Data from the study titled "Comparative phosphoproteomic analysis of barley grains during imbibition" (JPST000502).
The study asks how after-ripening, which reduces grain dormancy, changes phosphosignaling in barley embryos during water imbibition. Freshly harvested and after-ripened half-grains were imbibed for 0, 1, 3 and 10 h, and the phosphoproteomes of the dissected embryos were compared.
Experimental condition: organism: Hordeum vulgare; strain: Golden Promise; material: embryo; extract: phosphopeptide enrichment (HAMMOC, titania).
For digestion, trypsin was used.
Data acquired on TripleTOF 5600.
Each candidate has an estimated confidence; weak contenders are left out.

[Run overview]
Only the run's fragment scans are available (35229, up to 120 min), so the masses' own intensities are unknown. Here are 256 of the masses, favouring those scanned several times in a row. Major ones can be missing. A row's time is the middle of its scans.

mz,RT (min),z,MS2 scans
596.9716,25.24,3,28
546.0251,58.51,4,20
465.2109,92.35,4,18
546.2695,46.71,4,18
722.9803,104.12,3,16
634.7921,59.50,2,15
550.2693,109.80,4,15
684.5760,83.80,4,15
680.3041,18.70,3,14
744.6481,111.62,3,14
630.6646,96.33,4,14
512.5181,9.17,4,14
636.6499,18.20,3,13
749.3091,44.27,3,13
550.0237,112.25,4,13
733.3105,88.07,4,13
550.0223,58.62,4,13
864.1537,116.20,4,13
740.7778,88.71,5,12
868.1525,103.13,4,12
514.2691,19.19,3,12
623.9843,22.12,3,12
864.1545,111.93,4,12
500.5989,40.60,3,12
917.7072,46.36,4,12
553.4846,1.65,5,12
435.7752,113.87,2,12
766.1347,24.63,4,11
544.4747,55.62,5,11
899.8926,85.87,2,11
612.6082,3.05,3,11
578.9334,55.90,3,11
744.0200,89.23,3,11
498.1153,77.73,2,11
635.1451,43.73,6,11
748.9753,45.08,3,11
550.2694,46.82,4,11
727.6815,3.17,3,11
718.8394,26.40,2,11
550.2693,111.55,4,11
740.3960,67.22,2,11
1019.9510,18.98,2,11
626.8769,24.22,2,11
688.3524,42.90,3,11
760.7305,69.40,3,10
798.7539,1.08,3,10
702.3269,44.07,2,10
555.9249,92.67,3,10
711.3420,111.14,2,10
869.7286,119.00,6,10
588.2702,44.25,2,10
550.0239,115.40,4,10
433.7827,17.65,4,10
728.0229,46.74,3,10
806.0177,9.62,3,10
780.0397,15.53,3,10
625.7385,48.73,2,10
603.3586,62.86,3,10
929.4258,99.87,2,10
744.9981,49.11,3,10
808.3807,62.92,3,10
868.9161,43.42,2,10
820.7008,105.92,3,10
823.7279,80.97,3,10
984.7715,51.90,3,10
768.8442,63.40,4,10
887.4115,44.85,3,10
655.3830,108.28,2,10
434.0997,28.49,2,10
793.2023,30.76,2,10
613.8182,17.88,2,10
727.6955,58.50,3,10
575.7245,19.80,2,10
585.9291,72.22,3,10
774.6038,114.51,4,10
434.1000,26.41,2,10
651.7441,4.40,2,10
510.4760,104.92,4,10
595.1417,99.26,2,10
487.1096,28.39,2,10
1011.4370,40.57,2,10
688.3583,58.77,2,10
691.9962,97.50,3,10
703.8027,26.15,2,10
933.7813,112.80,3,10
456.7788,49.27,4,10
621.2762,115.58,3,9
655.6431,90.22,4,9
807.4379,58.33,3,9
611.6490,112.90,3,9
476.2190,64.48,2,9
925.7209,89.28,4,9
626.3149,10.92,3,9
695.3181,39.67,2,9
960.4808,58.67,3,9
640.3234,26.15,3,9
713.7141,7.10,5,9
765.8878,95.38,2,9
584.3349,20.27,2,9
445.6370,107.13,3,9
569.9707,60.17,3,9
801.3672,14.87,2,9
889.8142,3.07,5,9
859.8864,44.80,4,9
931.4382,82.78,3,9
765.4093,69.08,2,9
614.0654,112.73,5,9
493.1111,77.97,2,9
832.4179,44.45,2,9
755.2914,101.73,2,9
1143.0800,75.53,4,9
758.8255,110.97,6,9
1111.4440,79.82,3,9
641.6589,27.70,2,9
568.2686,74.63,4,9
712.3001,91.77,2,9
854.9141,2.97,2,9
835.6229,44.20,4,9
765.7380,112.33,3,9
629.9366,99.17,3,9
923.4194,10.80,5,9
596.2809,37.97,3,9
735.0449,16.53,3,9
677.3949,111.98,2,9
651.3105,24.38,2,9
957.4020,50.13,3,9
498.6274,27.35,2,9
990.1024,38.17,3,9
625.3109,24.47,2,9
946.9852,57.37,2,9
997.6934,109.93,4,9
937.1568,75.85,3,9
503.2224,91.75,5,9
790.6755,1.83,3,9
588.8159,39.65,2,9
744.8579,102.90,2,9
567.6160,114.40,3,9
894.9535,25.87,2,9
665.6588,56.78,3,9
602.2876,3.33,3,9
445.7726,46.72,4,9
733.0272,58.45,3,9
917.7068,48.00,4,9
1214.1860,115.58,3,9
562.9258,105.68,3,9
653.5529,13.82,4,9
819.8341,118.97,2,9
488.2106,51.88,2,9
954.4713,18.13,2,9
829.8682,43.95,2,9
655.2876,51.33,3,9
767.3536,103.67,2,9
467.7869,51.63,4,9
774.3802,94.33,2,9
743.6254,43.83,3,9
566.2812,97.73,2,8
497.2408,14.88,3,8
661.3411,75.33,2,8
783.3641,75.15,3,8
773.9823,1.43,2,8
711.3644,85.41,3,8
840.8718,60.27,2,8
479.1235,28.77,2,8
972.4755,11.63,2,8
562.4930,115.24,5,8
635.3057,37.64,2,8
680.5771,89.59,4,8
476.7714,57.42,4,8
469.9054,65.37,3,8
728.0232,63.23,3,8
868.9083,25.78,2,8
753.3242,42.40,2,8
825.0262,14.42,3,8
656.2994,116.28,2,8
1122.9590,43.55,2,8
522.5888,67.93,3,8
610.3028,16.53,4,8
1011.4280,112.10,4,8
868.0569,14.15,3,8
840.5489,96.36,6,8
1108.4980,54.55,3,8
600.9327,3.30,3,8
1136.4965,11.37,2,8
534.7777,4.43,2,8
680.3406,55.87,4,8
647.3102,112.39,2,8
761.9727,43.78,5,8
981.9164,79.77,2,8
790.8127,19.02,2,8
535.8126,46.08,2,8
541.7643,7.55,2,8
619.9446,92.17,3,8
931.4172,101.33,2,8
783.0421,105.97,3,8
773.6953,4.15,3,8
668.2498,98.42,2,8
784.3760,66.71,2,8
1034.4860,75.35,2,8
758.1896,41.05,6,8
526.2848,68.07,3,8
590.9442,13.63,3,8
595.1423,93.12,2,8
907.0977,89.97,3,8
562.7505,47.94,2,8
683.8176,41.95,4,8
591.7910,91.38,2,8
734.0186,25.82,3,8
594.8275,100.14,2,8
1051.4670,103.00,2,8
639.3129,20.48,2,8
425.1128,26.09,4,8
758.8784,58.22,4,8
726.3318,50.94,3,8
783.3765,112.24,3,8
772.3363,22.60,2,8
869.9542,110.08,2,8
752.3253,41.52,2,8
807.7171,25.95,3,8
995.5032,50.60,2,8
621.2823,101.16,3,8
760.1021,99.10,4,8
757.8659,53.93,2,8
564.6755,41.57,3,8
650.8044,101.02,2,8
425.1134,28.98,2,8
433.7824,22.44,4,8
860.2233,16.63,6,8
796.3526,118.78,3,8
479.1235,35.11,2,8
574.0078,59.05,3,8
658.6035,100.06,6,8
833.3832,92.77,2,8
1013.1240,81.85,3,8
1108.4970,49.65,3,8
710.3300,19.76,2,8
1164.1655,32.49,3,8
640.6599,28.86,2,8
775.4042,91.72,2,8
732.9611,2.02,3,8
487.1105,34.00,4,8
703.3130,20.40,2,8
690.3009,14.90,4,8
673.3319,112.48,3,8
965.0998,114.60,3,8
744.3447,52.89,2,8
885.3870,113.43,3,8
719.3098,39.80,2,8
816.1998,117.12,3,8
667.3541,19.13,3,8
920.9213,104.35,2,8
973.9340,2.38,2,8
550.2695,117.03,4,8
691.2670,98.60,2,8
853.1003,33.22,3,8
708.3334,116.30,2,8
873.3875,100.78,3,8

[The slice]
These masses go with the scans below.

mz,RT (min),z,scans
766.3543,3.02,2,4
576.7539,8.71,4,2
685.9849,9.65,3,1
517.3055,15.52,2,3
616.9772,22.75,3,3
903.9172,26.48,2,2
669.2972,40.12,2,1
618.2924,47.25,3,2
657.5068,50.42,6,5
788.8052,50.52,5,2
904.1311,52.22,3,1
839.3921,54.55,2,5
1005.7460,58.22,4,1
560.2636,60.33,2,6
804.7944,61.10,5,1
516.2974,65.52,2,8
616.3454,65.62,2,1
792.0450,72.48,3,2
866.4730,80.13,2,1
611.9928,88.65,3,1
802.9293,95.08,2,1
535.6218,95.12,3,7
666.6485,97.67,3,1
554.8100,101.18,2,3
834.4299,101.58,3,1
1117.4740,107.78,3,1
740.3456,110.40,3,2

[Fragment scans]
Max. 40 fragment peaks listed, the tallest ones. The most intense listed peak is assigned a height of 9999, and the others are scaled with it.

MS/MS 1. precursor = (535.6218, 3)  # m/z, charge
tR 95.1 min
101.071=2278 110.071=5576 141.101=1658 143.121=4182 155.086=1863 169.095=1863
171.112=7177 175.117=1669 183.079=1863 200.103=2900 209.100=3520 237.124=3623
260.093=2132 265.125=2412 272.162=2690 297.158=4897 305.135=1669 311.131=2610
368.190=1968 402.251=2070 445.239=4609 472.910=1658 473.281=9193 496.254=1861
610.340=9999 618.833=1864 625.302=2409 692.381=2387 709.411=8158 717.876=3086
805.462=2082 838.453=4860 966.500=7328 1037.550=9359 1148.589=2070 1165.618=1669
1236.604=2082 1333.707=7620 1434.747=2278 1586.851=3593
Fragment assignments:
101.071  immonium Q
110.071  immonium H
171.112  b2
175.117  y1
200.103  internal-AQ
272.162  b3
297.158  y5-17(2+)
368.190  internal-PAQA
402.251  y3
445.239  y12(3+)
473.281  y4
496.254  internal-PAQAQ
610.340  y5
618.833  y11(2+)
692.381  y6-17
709.411  y6
717.876  y13(2+)
838.453  y7
966.500  y8
1037.550  y9
1148.589  y10-17
1165.618  y10
1333.707  y12
1434.747  y13
Putative IDs:
1) VATPAQAQEVHANLR, near certain, 99%

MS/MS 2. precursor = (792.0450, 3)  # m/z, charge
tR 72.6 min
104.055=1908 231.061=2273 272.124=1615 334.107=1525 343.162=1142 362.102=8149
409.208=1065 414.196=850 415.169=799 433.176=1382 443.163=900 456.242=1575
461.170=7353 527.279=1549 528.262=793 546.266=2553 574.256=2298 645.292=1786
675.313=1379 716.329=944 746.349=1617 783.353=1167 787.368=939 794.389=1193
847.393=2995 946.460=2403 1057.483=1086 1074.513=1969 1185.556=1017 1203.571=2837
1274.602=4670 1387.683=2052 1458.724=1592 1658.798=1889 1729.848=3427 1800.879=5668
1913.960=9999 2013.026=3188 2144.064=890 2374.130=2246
Fragment assignments:
104.055  immonium M
231.061  b2
272.124  internal-AAE
334.107  a3
343.162  internal-AAAE
362.102  b3
409.208  y3
433.176  a4
443.163  b4-18
461.170  b4
528.262  y4-18
546.266  y4
574.256  b5
645.292  b6
675.313  y5
716.329  b7
746.349  y6
787.368  b8
794.389  y14(2+)
847.393  y7
946.460  y8
1057.483  y9-17
1074.513  y9
1185.556  y10-18
1203.571  y10
1274.602  y11
1387.683  y12
1458.724  y13
1658.798  y15
1729.848  y16
1800.879  y17
1913.960  y18
2013.026  y19
2144.064  y20
2374.130  parent
Putative IDs:
1) DDMVLAAAEALAEQVTAEHFDK, near certain, 99%

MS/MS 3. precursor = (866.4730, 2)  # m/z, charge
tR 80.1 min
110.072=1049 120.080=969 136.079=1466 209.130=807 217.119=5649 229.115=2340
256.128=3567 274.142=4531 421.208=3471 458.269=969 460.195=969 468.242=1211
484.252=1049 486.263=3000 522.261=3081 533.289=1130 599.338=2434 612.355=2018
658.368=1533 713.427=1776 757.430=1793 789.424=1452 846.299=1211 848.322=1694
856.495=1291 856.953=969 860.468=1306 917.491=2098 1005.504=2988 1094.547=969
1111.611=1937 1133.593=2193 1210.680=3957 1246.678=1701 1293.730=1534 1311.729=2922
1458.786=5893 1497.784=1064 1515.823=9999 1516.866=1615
Fragment assignments:
120.080  immonium F
217.119  y2
229.115  b2
256.128  y3-18
274.142  y3
421.208  y4
468.242  b5-18
486.263  b5
522.261  y5
599.338  b6
1005.504  y10
1111.611  b11
1133.593  y11
1210.680  b12
1246.678  y12
1293.730  b13-18
1311.729  b13
1458.786  b14
1497.784  b15-18
1515.823  b15
Putative IDs:
1) VETGVIKPGMVVTFGPT, near certain, 99%

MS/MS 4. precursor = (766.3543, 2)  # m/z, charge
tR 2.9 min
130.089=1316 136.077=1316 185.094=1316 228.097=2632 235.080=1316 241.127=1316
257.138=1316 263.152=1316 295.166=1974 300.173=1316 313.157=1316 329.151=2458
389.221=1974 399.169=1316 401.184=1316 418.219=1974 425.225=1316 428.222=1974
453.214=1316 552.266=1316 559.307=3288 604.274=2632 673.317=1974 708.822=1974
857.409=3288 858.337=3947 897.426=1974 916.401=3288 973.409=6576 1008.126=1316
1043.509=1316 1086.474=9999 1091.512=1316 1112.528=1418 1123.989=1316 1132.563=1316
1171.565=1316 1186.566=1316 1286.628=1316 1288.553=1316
Fragment assignments:
136.077  immonium Y
228.097  b3-18
329.151  b4-18
428.222  b5-18
559.307  b6
708.822  b14(2+)
973.409  y9
1086.474  y10
1286.628  y12
1288.553  b13
Putative IDs:
1) TGSTVIGGTSSPY(ph)KP, likely, 70%
2) TGSTVIGGTSS(ph)PYKP, long shot, 15%
Localization is not certain.

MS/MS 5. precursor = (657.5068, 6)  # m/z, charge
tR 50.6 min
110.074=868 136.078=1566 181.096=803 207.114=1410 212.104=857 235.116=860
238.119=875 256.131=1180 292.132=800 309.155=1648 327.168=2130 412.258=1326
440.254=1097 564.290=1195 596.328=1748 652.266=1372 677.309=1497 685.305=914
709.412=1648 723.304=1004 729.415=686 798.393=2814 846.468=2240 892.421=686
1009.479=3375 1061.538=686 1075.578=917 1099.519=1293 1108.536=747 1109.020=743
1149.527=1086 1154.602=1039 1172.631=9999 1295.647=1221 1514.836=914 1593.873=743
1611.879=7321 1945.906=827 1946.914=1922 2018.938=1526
Fragment assignments:
110.074  immonium H
136.078  immonium Y
207.114  a2
238.119  internal-PGT-18
256.131  internal-PGT
292.132  b3
309.155  internal-PTQ-18
327.168  internal-PTQ
440.254  internal-LPTQ
596.328  y5
685.305  b7
709.412  y6
729.415  y13(2+)
798.393  b8
846.468  y7
1009.479  b21(2+)
1075.578  y9
1099.519  b23-18(2+)
1108.536  b23(2+)
1172.631  y10
1295.647  b13
1514.836  y14
1593.873  y15-18
1611.879  y15
1946.914  b20
Putative IDs:
1) AYGAQGHLPVSDVPHGSGTDAPTIPGTALPTQHLNLHGR, very likely, 90%

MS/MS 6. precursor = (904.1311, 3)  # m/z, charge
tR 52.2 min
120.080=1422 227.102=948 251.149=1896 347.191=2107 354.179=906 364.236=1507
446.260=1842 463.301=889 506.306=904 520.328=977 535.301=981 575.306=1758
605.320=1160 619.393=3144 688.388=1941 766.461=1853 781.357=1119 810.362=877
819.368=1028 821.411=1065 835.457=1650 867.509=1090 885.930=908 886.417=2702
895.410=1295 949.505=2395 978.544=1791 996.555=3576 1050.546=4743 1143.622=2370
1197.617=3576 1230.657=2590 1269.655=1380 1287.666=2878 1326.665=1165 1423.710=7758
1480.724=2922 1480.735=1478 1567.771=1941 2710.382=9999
Fragment assignments:
120.080  immonium F
227.102  internal-PE
251.149  b2
347.191  y3
364.236  b3
446.260  y4
463.301  b4
520.328  b5
575.306  y5
619.393  b6
688.388  y6
766.461  b7
835.457  y7
867.509  b8
949.505  y8
978.544  b9-18
996.555  b9
1050.546  y9
1143.622  b10
1197.617  y10
1230.657  b11
1269.655  b12-18
1287.666  b12
1326.665  y11
1423.710  y12
1480.735  y13
1567.771  y14
2710.382  parent
Putative IDs:
1) IHIVGVFTEFSGPEFTNFLEVAEK, near certain, 99%

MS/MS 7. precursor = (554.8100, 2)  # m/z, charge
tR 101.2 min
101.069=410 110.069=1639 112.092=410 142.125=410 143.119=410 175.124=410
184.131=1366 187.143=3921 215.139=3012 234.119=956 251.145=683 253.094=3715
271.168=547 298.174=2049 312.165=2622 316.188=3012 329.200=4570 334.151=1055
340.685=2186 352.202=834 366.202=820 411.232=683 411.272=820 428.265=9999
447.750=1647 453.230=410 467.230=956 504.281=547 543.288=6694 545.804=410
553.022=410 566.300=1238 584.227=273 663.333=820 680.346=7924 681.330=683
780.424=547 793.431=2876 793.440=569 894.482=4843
Fragment assignments:
110.069  immonium H
187.143  a2
215.139  b2
253.094  internal-HD
298.174  b3-18
312.165  y3-17
316.188  b3
329.200  y3
411.232  y4-17
428.265  y4
447.750  y8(2+)
504.281  y9(2+)
543.288  y5
545.804  parent-18(2+)
663.333  b6-18
680.346  y6
780.424  b7
793.431  y7
894.482  y8
Putative IDs:
1) TITLHDVPGR, near certain, 98%

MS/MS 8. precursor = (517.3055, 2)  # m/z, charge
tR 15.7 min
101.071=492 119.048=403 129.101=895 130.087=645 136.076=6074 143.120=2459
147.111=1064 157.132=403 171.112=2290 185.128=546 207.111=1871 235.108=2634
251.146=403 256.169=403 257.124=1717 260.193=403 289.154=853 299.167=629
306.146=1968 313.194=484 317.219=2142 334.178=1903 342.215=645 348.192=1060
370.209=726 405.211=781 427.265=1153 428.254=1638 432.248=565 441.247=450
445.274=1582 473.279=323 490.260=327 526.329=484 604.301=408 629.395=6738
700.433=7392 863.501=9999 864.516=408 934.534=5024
Fragment assignments:
101.071  immonium Q
129.101  y1-18
130.087  y1-17
136.076  immonium Y
143.120  a2
147.111  y1
157.132  internal-AL-28
171.112  b2
185.128  internal-AL
207.111  internal-AY-28
235.108  internal-AY
257.124  internal-AQG
260.193  y2
306.146  internal-AYA
317.219  y3
334.178  b3
342.215  y7-17(2+)
348.192  internal-YAL
370.209  internal-LAQG
405.211  b4
427.265  y4-18
428.254  y4-17
432.248  y8(2+)
445.274  y4
629.395  y6
700.433  y7
863.501  y8
934.534  y9
Putative IDs:
1) VAYALAQGLK, near certain, 99%

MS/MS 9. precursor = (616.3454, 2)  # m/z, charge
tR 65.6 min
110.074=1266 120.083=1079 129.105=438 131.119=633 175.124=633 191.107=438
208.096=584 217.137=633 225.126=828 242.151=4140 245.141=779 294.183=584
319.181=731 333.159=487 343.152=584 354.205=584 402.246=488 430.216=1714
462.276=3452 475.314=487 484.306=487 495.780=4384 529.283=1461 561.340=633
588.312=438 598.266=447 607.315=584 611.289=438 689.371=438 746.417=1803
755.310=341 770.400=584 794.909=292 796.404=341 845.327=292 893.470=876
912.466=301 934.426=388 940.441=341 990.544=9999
Fragment assignments:
120.083  immonium F
225.126  b2-17
242.151  b2
294.183  y2
333.159  internal-FGQ
462.276  y4
495.780  y9(2+)
561.340  y5
746.417  y7
893.470  y8
990.544  y9
Putative IDs:
1) LQPFGQVPAFK, near certain, 99%

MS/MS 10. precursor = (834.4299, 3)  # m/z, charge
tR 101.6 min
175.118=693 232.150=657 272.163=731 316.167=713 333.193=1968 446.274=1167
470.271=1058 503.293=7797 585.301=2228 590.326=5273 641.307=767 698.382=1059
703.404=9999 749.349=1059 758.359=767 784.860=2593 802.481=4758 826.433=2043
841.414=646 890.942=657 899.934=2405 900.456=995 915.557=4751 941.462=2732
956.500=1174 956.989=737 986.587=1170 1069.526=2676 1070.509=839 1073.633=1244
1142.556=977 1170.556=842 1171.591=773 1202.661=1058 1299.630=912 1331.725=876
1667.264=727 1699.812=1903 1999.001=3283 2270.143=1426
Fragment assignments:
175.118  y1
272.163  internal-SAL
316.167  y3-17
333.193  y3
446.274  y4
470.271  b4
503.293  y5
585.301  b5
590.326  y6
641.307  b11-18(2+)
698.382  b6
703.404  y7
749.349  b13-18(2+)
758.359  b13(2+)
784.860  b14-18(2+)
802.481  y8
826.433  b7
841.414  b15-18(2+)
890.942  b16-18(2+)
899.934  b16(2+)
915.557  y9
941.462  b8
956.500  b17(2+)
986.587  y10
1069.526  b9
1073.633  y11
1170.556  b10
1202.661  y12
1299.630  b11
1331.725  y13
1699.812  b15
1999.001  b18
2270.143  b21
Putative IDs:
1) RIAEDLQDQTEESALVISGITGR, near certain, 99%

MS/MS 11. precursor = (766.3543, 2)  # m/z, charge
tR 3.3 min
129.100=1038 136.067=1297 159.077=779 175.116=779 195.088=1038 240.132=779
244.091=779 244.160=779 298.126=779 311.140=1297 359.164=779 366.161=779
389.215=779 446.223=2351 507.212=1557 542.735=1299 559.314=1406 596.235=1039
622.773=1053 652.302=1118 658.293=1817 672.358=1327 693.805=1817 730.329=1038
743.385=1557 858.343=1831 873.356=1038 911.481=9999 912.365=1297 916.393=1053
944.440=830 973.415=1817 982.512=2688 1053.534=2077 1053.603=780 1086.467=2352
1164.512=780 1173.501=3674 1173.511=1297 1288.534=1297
Fragment assignments:
159.077  b2
446.223  b5
559.314  b6
916.393  y8
973.415  y9
1086.467  y10
1288.534  b13
Putative IDs:
1) TGSTVIGGTSSPY(ph)KP, toss-up, 45%
2) TGSTVIGGTSS(ph)PYKP, long shot, 30%
3) TGSTVIGGTS(ph)SPYKP, long shot, 10%
Localization is not certain.

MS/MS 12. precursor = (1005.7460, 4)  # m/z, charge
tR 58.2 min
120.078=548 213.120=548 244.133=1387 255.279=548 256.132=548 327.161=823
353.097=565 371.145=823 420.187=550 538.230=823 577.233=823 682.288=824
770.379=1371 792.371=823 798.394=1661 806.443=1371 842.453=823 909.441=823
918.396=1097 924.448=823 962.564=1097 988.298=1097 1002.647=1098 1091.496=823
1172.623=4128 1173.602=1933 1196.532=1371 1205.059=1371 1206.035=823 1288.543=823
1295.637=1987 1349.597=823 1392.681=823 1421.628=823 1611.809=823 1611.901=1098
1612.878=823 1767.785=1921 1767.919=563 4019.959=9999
Fragment assignments:
256.132  internal-PGT
420.187  internal-YGAQ
798.394  b8
806.443  y15(2+)
1172.623  y10
1196.532  b24-17(2+)
1205.059  b24(2+)
1295.637  b13
1392.681  b14
1611.809  y31(2+)
1611.901  y15
4019.959  parent
Putative IDs:
1) AYGAQGHLPVSDVPHGS(ph)GTDAPTIPGTALPTQHLNLHGR, long shot, 30%
2) AYGAQGHLPVSDVPHGSGT(ph)DAPTIPGTALPTQHLNLHGR, long shot, 15%
3) AYGAQGHLPVSDVPHGSGTDAPT(ph)IPGTALPTQHLNLHGR, long shot, 10%
Localization is not certain.

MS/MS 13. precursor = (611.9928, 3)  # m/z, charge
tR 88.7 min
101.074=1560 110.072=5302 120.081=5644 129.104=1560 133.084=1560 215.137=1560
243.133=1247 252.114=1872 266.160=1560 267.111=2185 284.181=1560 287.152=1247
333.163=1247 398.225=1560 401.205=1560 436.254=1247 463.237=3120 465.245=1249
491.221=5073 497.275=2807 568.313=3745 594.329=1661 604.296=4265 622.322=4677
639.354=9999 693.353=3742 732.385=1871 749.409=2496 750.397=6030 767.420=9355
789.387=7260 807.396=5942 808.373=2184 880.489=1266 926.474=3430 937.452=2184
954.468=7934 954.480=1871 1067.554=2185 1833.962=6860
Fragment assignments:
110.072  immonium H
120.081  immonium F
215.137  a2
243.133  b2
266.160  y2-18
491.221  b4-18
497.275  y4
568.313  y5
622.322  b5
639.354  y6
693.353  b6
750.397  y7-17
767.420  y7
789.387  b7-18
807.396  b7
880.489  y8
926.474  a8
937.452  b8-17
954.468  b8
1067.554  b9
1833.962  parent
Putative IDs:
1) ELEHLANFLQAAVNHK, near certain, 99%

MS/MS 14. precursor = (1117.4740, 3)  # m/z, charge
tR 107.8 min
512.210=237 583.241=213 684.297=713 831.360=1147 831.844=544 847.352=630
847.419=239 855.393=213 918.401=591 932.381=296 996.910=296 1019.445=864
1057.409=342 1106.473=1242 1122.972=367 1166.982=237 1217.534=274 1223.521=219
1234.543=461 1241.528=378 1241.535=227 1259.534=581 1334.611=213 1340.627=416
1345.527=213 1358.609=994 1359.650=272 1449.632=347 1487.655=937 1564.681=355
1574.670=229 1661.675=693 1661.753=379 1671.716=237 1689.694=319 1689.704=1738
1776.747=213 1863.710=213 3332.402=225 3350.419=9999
Fragment assignments:
512.210  y4
583.241  y5
684.297  y6
831.360  y15(2+)
847.352  y7
855.393  b8
918.401  y8
932.381  y17(2+)
996.910  y18(2+)
1019.445  y9
1106.473  y10
1122.972  b21(2+)
1234.543  y11
1241.528  b12-18
1259.534  b12
1358.609  b13
1449.632  y13
1487.655  b14
1564.681  y14
1574.670  b15
1661.675  y15
1671.716  b16-18
1689.704  b16
1776.747  y16
3350.419  parent
Putative IDs:
1) SALEHTESSDTTVESDPDSQQSTAYTAST(ph)PK, likely, 65%
2) SALEHTESSDTTVESDPDSQQSTAYTAS(ph)TPK, long shot, 30%
Localization is not certain.

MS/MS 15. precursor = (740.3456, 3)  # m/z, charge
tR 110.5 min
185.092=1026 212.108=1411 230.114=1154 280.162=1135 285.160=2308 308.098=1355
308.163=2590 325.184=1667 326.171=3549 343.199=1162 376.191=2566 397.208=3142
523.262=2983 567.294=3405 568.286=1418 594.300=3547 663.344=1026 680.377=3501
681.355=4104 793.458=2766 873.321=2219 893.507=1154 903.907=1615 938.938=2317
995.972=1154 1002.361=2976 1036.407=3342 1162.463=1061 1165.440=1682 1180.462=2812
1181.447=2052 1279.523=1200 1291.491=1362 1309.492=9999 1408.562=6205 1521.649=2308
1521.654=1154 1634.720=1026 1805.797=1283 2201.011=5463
Fragment assignments:
230.114  b2
325.184  b3-18
326.171  b3-17
343.199  b3
376.191  y3
397.208  b4-17
523.262  y4
567.294  b6-18
594.300  y5
680.377  b7-18
681.355  b7-17
793.458  b8-18
893.507  b9-17
1165.440  y7
1291.491  y9-18
1309.492  y9
1408.562  y10
1521.649  y11
1634.720  y12
1805.797  y14
Putative IDs:
1) QTIAGNILVGSYC(gsh)AFSNR, very likely, 90%

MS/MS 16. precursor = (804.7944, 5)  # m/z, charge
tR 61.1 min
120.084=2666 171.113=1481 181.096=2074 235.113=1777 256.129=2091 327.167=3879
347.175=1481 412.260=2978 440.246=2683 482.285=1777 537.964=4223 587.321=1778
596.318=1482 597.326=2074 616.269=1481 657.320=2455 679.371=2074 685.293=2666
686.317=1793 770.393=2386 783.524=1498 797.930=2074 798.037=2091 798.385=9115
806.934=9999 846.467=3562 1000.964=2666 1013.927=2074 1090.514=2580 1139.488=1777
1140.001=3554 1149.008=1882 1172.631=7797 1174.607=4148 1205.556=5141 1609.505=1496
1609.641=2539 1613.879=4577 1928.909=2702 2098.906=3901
Fragment assignments:
256.129  internal-PGT
327.167  internal-PTQ
440.246  internal-LPTQ
482.285  y4
537.964  y15(3+)
596.318  y5
685.293  b7
770.393  a8
797.930  y15-17(2+)
798.385  b8
846.467  y7
1013.927  b20(2+)
1139.488  b23-18(2+)
1140.001  b23-17(2+)
1172.631  y10
1928.909  b20-98
Putative IDs:
1) AYGAQGHLPVS(ph)DVPHGSGTDAPTIPGTALPTQHLNLHGR, toss-up, 40%
2) AYGAQGHLPVSDVPHGS(ph)GTDAPTIPGTALPTQHLNLHGR, long shot, 10%
3) AYGAQGHLPVSDVPHGSGTDAPT(ph)IPGTALPTQHLNLHGR, long shot, 5%
Localization is not certain.

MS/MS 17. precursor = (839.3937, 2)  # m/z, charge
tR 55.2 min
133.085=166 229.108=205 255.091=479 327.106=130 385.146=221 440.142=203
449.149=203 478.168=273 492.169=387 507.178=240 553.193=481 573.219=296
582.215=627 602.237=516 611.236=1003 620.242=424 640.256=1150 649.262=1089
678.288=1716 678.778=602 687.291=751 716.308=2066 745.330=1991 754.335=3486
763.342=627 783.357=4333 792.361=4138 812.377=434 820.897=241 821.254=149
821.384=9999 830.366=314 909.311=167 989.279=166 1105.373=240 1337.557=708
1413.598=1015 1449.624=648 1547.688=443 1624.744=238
Fragment assignments: -
Putative IDs: no confident match

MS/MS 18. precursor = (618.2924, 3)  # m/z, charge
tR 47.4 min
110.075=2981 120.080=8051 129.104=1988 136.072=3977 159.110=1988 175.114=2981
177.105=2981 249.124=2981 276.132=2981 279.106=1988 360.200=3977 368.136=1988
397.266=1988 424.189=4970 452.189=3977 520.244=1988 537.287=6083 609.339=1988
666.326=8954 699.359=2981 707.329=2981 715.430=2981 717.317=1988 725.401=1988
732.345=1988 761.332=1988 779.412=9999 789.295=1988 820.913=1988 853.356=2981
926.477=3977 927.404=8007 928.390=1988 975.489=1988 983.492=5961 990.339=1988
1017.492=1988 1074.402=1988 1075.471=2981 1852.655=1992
Fragment assignments:
110.075  immonium H
120.080  immonium F
424.189  b4
520.244  y4-17
537.287  y4
666.326  y5
707.329  b7
732.345  b13(2+)
779.412  y6
853.356  b8-17
926.477  y7
927.404  b9
983.492  y8
Putative IDs:
1) HTGQPEGYGFIEFQSR, very likely, 90%

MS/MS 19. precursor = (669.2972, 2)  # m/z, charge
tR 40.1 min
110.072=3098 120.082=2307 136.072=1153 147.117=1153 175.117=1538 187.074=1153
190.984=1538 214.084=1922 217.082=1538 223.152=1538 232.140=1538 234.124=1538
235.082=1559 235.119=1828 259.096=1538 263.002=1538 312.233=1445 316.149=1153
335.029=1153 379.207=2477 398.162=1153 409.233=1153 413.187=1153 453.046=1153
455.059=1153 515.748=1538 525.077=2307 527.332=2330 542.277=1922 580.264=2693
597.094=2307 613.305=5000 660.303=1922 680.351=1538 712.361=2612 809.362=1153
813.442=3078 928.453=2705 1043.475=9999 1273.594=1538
Fragment assignments:
120.082  immonium F
175.117  y1
232.140  y2
316.149  internal-DTV
379.207  y3
542.277  y4
613.305  y5
928.453  y8
1043.475  y9
Putative IDs:
1) FM(ox)DDTVAYFGR, near certain, 99%

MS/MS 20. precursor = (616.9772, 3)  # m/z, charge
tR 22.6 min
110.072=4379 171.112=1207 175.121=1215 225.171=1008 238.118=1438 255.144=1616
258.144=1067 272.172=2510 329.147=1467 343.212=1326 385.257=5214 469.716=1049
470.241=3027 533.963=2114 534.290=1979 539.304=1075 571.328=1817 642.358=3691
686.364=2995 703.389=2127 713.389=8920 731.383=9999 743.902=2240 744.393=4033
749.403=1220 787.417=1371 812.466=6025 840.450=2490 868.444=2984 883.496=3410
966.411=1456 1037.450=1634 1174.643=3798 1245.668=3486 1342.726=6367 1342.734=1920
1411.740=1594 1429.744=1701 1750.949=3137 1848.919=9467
Fragment assignments:
110.072  immonium H
171.112  internal-AV
175.121  y1
255.144  y2-17
272.172  y2
329.147  internal-AAAD
385.257  y3
470.241  b9-98(2+)
539.304  y11(2+)
571.328  y5
642.358  y6
713.389  y7
731.383  b7-98
812.466  y8
868.444  b8-98
883.496  y9
966.411  b8
1037.450  b9
1848.919  parent
Putative IDs:
1) RLAS(ph)YTGHAVAAADIPR, likely, 70%
2) RLASYT(ph)GHAVAAADIPR, long shot, 30%
Localization is not certain.

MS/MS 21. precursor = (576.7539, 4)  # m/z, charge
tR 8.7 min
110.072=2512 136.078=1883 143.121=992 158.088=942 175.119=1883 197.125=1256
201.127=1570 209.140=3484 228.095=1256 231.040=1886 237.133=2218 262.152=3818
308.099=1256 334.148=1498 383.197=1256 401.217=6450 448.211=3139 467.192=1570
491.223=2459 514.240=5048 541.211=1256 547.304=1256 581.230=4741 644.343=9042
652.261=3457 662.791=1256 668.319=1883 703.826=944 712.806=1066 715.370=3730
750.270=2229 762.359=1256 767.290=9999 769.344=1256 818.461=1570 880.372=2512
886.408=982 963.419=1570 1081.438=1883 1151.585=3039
Fragment assignments:
110.072  immonium H
175.119  y1
197.125  internal-PV
209.140  a2
237.133  b2
262.152  y2
334.148  b3-18
448.211  y4
467.192  b4
491.223  b9(2+)
581.230  b5
644.343  y6
652.261  b6
712.806  y11(2+)
715.370  y7
750.270  b7-17
767.290  b7
769.344  y12(2+)
880.372  b8
963.419  b9-18
Putative IDs:
1) HVDDNADITLSC(gsh)APVGESR, very likely, 85%

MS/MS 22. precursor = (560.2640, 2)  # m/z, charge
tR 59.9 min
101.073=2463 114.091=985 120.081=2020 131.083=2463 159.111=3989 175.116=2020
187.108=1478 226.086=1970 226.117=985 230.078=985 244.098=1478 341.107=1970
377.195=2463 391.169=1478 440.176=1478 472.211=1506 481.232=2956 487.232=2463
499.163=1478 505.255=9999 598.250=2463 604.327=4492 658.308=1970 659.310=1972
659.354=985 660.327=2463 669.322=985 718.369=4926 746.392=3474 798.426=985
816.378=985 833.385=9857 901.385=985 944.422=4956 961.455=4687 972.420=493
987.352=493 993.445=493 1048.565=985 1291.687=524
Fragment assignments:
101.073  immonium Q
131.083  a2
175.116  y1
230.078  internal-DN
377.195  y3
481.232  y8(2+)
505.255  y4
598.250  b6-17
604.327  y5
718.369  y6
816.378  y7-17
833.385  y7
944.422  y8-17
961.455  y8
Putative IDs:
1) SAQDNVQCVR, near certain, 99%

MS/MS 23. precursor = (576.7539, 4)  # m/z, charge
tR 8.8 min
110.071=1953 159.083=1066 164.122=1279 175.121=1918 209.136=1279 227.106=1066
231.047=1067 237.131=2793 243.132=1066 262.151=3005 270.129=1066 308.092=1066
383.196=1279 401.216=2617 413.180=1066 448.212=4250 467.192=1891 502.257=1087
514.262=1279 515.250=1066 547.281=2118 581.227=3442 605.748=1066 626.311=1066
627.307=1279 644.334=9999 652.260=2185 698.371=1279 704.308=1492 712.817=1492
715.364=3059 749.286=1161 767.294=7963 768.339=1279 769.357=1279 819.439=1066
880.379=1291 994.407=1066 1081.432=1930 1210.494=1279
Same precursor as scan 21 and at about the same time. Shared peaks include scan 21's b8, y1, y2, y4, y6, y7, y11(2+) and y12(2+).
Fragment assignments:
110.071  immonium H
175.121  y1
209.136  a2
237.131  b2
262.151  y2
448.212  y4
467.192  b4
547.281  y5
581.227  b5
605.748  y9(2+)
627.307  y6-17
644.334  y6
652.260  b6
704.308  y11-17(2+)
712.817  y11(2+)
715.364  y7
749.286  b7-18
767.294  b7
769.357  y12(2+)
880.379  b8
1210.494  y9
Putative IDs:
1) HVDDNADITLSC(gsh)APVGESR, very likely, 90%

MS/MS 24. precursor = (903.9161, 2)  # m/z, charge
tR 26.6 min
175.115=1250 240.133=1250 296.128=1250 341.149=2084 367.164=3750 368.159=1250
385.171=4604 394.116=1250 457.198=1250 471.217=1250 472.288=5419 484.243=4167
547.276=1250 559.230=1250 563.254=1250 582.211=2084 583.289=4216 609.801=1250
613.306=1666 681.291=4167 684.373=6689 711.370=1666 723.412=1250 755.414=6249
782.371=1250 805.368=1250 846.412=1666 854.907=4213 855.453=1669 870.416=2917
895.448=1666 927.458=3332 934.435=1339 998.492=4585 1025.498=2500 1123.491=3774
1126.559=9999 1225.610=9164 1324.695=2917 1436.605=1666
Fragment assignments:
341.149  internal-GDAP
385.171  b4-98
472.288  y4
484.243  b5-98
582.211  b5
613.306  y12(2+)
681.291  b6
684.373  y6
711.370  b7-98
755.414  y7
870.416  y8
927.458  y9
998.492  y10
1025.498  b11-98
1126.559  y11
1225.610  y12
1324.695  y13
Putative IDs:
1) (ac)-S(ph)TTAVVQAGDAPDPTVR, toss-up, 60%
2) (ac)-STT(ph)AVVQAGDAPDPTVR, long shot, 35%
3) (ac)-ST(ph)TAVVQAGDAPDPTVR, long shot, 5%
Localization is not certain.

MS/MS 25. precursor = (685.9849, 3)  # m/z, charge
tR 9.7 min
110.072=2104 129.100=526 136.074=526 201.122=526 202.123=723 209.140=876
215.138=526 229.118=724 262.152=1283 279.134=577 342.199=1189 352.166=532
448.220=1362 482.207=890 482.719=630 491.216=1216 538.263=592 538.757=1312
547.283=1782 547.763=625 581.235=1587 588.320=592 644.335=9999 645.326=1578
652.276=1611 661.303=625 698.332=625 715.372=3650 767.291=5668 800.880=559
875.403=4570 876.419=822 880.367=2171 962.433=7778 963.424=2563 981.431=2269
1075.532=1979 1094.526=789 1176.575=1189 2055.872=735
Compared with scan 21, this peptide measures about 248.05 Da lighter. The peaks in common include scan 21's b6, b7, b8, b9(2+), y2, y4, y6 and y7. Shifted by that mass, divided by the ion's charge: that scan's y12(2+) to 645.326.
Fragment assignments:
110.072  immonium H
201.122  internal-LS
209.140  a2
215.138  internal-IT
229.118  internal-DI
262.152  y2
352.166  b3
448.220  y4
482.207  b9-18(2+)
491.216  b9(2+)
538.263  y10(2+)
538.757  b10-18(2+)
547.283  y5
547.763  b10(2+)
581.235  b5
644.335  y6
645.326  y12(2+)
652.276  b6
715.372  y7
767.291  b7
875.403  y8
880.367  b8
962.433  y9
963.424  b9-18
981.431  b9
1075.532  y10
1094.526  b10
1176.575  y11
Putative IDs:
1) HVDDNADITLSC(cam)APVGESR, near certain, 99%

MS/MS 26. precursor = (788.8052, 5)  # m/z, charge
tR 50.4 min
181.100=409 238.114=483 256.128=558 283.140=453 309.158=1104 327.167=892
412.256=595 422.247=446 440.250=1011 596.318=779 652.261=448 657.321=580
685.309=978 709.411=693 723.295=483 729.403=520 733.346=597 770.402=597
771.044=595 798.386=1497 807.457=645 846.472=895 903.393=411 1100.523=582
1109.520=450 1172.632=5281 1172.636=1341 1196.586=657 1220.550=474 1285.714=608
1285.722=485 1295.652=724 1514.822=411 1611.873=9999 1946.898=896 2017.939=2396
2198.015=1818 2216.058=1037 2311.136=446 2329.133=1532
Same neutral mass as scan 5, in a different charge state and at about the same time. The peaks in common include scan 5's b13, b20, y6, y7, y10, y13(2+), y14 and y15.
Fragment assignments:
256.128  internal-PGT
309.158  internal-PTQ-18
327.167  internal-PTQ
440.250  internal-LPTQ
685.309  b7
709.411  y6
729.403  y13(2+)
798.386  b8
846.472  y7
1172.632  y10
1196.586  b12
1285.714  y11
1295.652  b13
1514.822  y14
1611.873  y15
1946.898  b20
2017.939  b21
2198.015  b23-18
2216.058  b23
2311.136  b24-18
2329.133  b24
Putative IDs:
1) AYGAQGHLPVSDVPHGSGTDAPTIPGTALPTQHLNLHGR, very likely, 90%

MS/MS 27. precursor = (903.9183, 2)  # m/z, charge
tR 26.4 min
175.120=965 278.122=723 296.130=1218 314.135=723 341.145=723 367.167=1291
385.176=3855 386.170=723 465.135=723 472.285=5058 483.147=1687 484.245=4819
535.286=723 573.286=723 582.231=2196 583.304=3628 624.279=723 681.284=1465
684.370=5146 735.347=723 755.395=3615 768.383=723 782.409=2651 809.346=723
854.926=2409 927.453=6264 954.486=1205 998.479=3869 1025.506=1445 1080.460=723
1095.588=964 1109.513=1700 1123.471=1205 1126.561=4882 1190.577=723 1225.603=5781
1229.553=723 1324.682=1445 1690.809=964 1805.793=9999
Fragment assignments:
175.120  y1
314.135  b3-98
341.145  internal-GDAP
385.176  b4-98
465.135  b4-18
472.285  y4
483.147  b4
484.245  b5-98
583.304  b6-98
681.284  b6
684.370  y6
755.395  y7
782.409  b8-98
809.346  b7
854.926  parent-98(2+)
927.453  y9
998.479  y10
1025.506  b11-98
1109.513  y11-17
1123.471  b11
1126.561  y11
1225.603  y12
1324.682  y13
Putative IDs:
1) (ac)-S(ph)TTAVVQAGDAPDPTVR, toss-up, 60%
2) (ac)-STT(ph)AVVQAGDAPDPTVR, long shot, 20%
3) (ac)-ST(ph)TAVVQAGDAPDPTVR, long shot, 20%
Localization is not certain.

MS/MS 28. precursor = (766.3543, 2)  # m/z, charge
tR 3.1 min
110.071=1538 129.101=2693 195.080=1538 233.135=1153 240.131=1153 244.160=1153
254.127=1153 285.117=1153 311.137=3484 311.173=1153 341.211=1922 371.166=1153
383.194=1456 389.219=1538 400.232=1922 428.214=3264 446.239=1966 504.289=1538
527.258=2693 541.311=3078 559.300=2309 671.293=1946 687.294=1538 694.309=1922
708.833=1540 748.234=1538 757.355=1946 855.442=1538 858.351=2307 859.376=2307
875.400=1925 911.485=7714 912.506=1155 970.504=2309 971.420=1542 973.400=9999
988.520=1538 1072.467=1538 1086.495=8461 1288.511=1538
Fragment assignments:
428.214  b5-18
446.239  b5
504.289  y4
541.311  b6-18
559.300  b6
671.293  y5
708.833  b14(2+)
757.355  parent-18(2+)
859.376  y7
973.400  y9
988.520  y10-98
1086.495  y10
Putative IDs:
1) TGSTVIGGTSS(ph)PYKP, likely, 75%
2) TGSTVIGGTS(ph)SPYKP, long shot, 10%
3) TGSTVIGGT(ph)SSPYKP, long shot, 5%
Localization is not certain.

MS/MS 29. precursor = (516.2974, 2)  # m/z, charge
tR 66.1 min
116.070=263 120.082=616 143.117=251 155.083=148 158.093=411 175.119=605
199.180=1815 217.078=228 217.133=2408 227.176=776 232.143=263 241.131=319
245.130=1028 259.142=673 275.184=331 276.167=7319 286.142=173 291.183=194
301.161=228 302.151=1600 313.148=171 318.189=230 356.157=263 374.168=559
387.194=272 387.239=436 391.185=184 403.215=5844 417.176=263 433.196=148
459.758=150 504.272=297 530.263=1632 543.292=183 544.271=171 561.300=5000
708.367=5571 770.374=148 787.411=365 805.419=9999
Fragment assignments:
120.082  immonium F
158.093  y1-17
175.119  y1
199.180  a2
217.133  internal-PF-28
227.176  b2
245.130  internal-PF
259.142  y2-17
276.167  y2
286.142  internal-GID
302.151  internal-PFG
374.168  y3-17
403.215  y7(2+)
459.758  y8(2+)
504.272  y4
530.263  internal-PFGID
543.292  y5-18
544.271  y5-17
561.300  y5
708.367  y6
787.411  y7-18
805.419  y7
Putative IDs:
1) ILPFGIDTR, near certain, 99%

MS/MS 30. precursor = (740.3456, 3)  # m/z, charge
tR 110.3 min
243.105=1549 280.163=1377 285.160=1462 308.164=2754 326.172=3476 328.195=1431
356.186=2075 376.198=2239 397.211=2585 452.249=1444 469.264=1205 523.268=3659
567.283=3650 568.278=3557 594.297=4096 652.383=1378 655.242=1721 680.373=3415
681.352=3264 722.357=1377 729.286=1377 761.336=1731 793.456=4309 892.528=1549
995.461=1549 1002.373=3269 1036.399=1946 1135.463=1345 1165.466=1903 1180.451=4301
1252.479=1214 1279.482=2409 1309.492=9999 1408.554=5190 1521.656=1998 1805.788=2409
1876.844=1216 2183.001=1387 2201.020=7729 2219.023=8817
Same precursor as scan 15 and at about the same time. The peaks in common include scan 15's y3, y4, y5, y9, y10, y11 and y14.
Fragment assignments:
326.172  b3-17
376.198  y3
397.211  b4-17
523.268  y4
567.283  b6-18
568.278  b6-17
594.297  y5
655.242  y9(2+)
680.373  b7-18
681.352  b7-17
761.336  y11(2+)
793.456  b8-18
892.528  b9-18
995.461  y16(2+)
1002.373  y6
1252.479  y8
1309.492  y9
1408.554  y10
1521.656  y11
1805.788  y14
1876.844  y15
2219.023  parent
Putative IDs:
1) QTIAGNILVGSYC(gsh)AFSNR, very likely, 90%

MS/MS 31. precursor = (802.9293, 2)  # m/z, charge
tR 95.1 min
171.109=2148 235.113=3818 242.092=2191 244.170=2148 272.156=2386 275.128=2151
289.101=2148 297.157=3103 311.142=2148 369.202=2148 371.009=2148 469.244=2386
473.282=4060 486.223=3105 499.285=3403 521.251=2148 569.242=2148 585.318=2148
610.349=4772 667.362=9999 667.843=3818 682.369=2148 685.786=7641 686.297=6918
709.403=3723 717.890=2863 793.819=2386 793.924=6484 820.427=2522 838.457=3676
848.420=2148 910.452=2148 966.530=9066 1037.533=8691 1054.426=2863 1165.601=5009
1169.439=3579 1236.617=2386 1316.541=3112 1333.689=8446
Same neutral mass as scan 1, in a different charge state and at about the same time. Recurring here: that scan's y4, y5, y6, y7, y9, y10, y12 and y13(2+).
Fragment assignments:
244.170  a3
272.156  b3
297.157  internal-PAQ
473.282  y4
610.349  y5
667.362  y12(2+)
709.403  y6
717.890  y13(2+)
793.924  parent-18(2+)
820.427  y7-18
838.457  y7
966.530  y8
1037.533  y9
1165.601  y10
1333.689  y12
Putative IDs:
1) VATPAQAQEVHANLR, near certain, 99%

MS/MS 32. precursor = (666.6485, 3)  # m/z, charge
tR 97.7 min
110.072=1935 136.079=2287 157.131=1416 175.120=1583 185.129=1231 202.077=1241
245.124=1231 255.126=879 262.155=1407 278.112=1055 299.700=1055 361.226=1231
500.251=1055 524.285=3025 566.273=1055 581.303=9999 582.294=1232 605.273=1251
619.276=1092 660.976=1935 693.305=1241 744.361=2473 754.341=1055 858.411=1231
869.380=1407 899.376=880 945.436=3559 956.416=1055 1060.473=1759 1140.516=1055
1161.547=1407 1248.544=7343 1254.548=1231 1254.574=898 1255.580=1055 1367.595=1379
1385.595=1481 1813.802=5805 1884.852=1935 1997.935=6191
Fragment assignments:
110.072  immonium H
157.131  a2
175.120  y1
185.129  b2
245.124  y2-17
262.155  y2
278.112  internal-NY
361.226  y3
500.251  b5
524.285  y4
581.303  y5
605.273  y16(3+)
619.276  b12-17(2+)
660.976  parent-17(3+)
693.305  y12(2+)
744.361  y6
858.411  y7
945.436  y8
1060.473  y9
1140.516  b11
1248.544  y11
1254.574  b12
1255.580  b12 13C
1367.595  y12-18
1385.595  y12
1813.802  y16
1884.852  y17
1997.935  parent
Putative IDs:
1) LANSNLHSTDSNYGYVSR, near certain, 99%

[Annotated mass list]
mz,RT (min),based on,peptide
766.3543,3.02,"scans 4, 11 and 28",TGSTVIGGTSS(ph)PYKP (site uncertain)
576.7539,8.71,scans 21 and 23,HVDDNADITLSC(gsh)APVGESR
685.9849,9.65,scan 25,HVDDNADITLSC(cam)APVGESR
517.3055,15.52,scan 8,VAYALAQGLK
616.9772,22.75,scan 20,RLAS(ph)YTGHAVAAADIPR (site uncertain)
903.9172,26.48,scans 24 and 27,(ac)-S(ph)TTAVVQAGDAPDPTVR (site uncertain)
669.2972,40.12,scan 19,FM(ox)DDTVAYFGR
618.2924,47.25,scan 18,HTGQPEGYGFIEFQSR
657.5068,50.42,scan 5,AYGAQGHLPVSDVPHGSGTDAPTIPGTALPTQHLNLHGR
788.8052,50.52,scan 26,AYGAQGHLPVSDVPHGSGTDAPTIPGTALPTQHLNLHGR
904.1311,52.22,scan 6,IHIVGVFTEFSGPEFTNFLEVAEK
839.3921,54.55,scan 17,unlabelled
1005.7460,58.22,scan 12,AYGAQGHLPVSDVPHGS(ph)GTDAPTIPGTALPTQHLNLHGR (only a guess)
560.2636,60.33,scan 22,SAQDNVQCVR
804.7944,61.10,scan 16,AYGAQGHLPVS(ph)DVPHGSGTDAPTIPGTALPTQHLNLHGR (only a guess)
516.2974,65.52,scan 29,ILPFGIDTR
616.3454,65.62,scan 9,LQPFGQVPAFK
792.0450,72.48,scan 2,DDMVLAAAEALAEQVTAEHFDK
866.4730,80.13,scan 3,VETGVIKPGMVVTFGPT
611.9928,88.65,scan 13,ELEHLANFLQAAVNHK
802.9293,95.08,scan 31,VATPAQAQEVHANLR
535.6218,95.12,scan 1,VATPAQAQEVHANLR
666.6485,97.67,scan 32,LANSNLHSTDSNYGYVSR
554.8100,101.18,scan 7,TITLHDVPGR
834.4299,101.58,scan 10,RIAEDLQDQTEESALVISGITGR
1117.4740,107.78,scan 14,SALEHTESSDTTVESDPDSQQSTAYTAST(ph)PK (site uncertain)
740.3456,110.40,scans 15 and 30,QTIAGNILVGSYC(gsh)AFSNR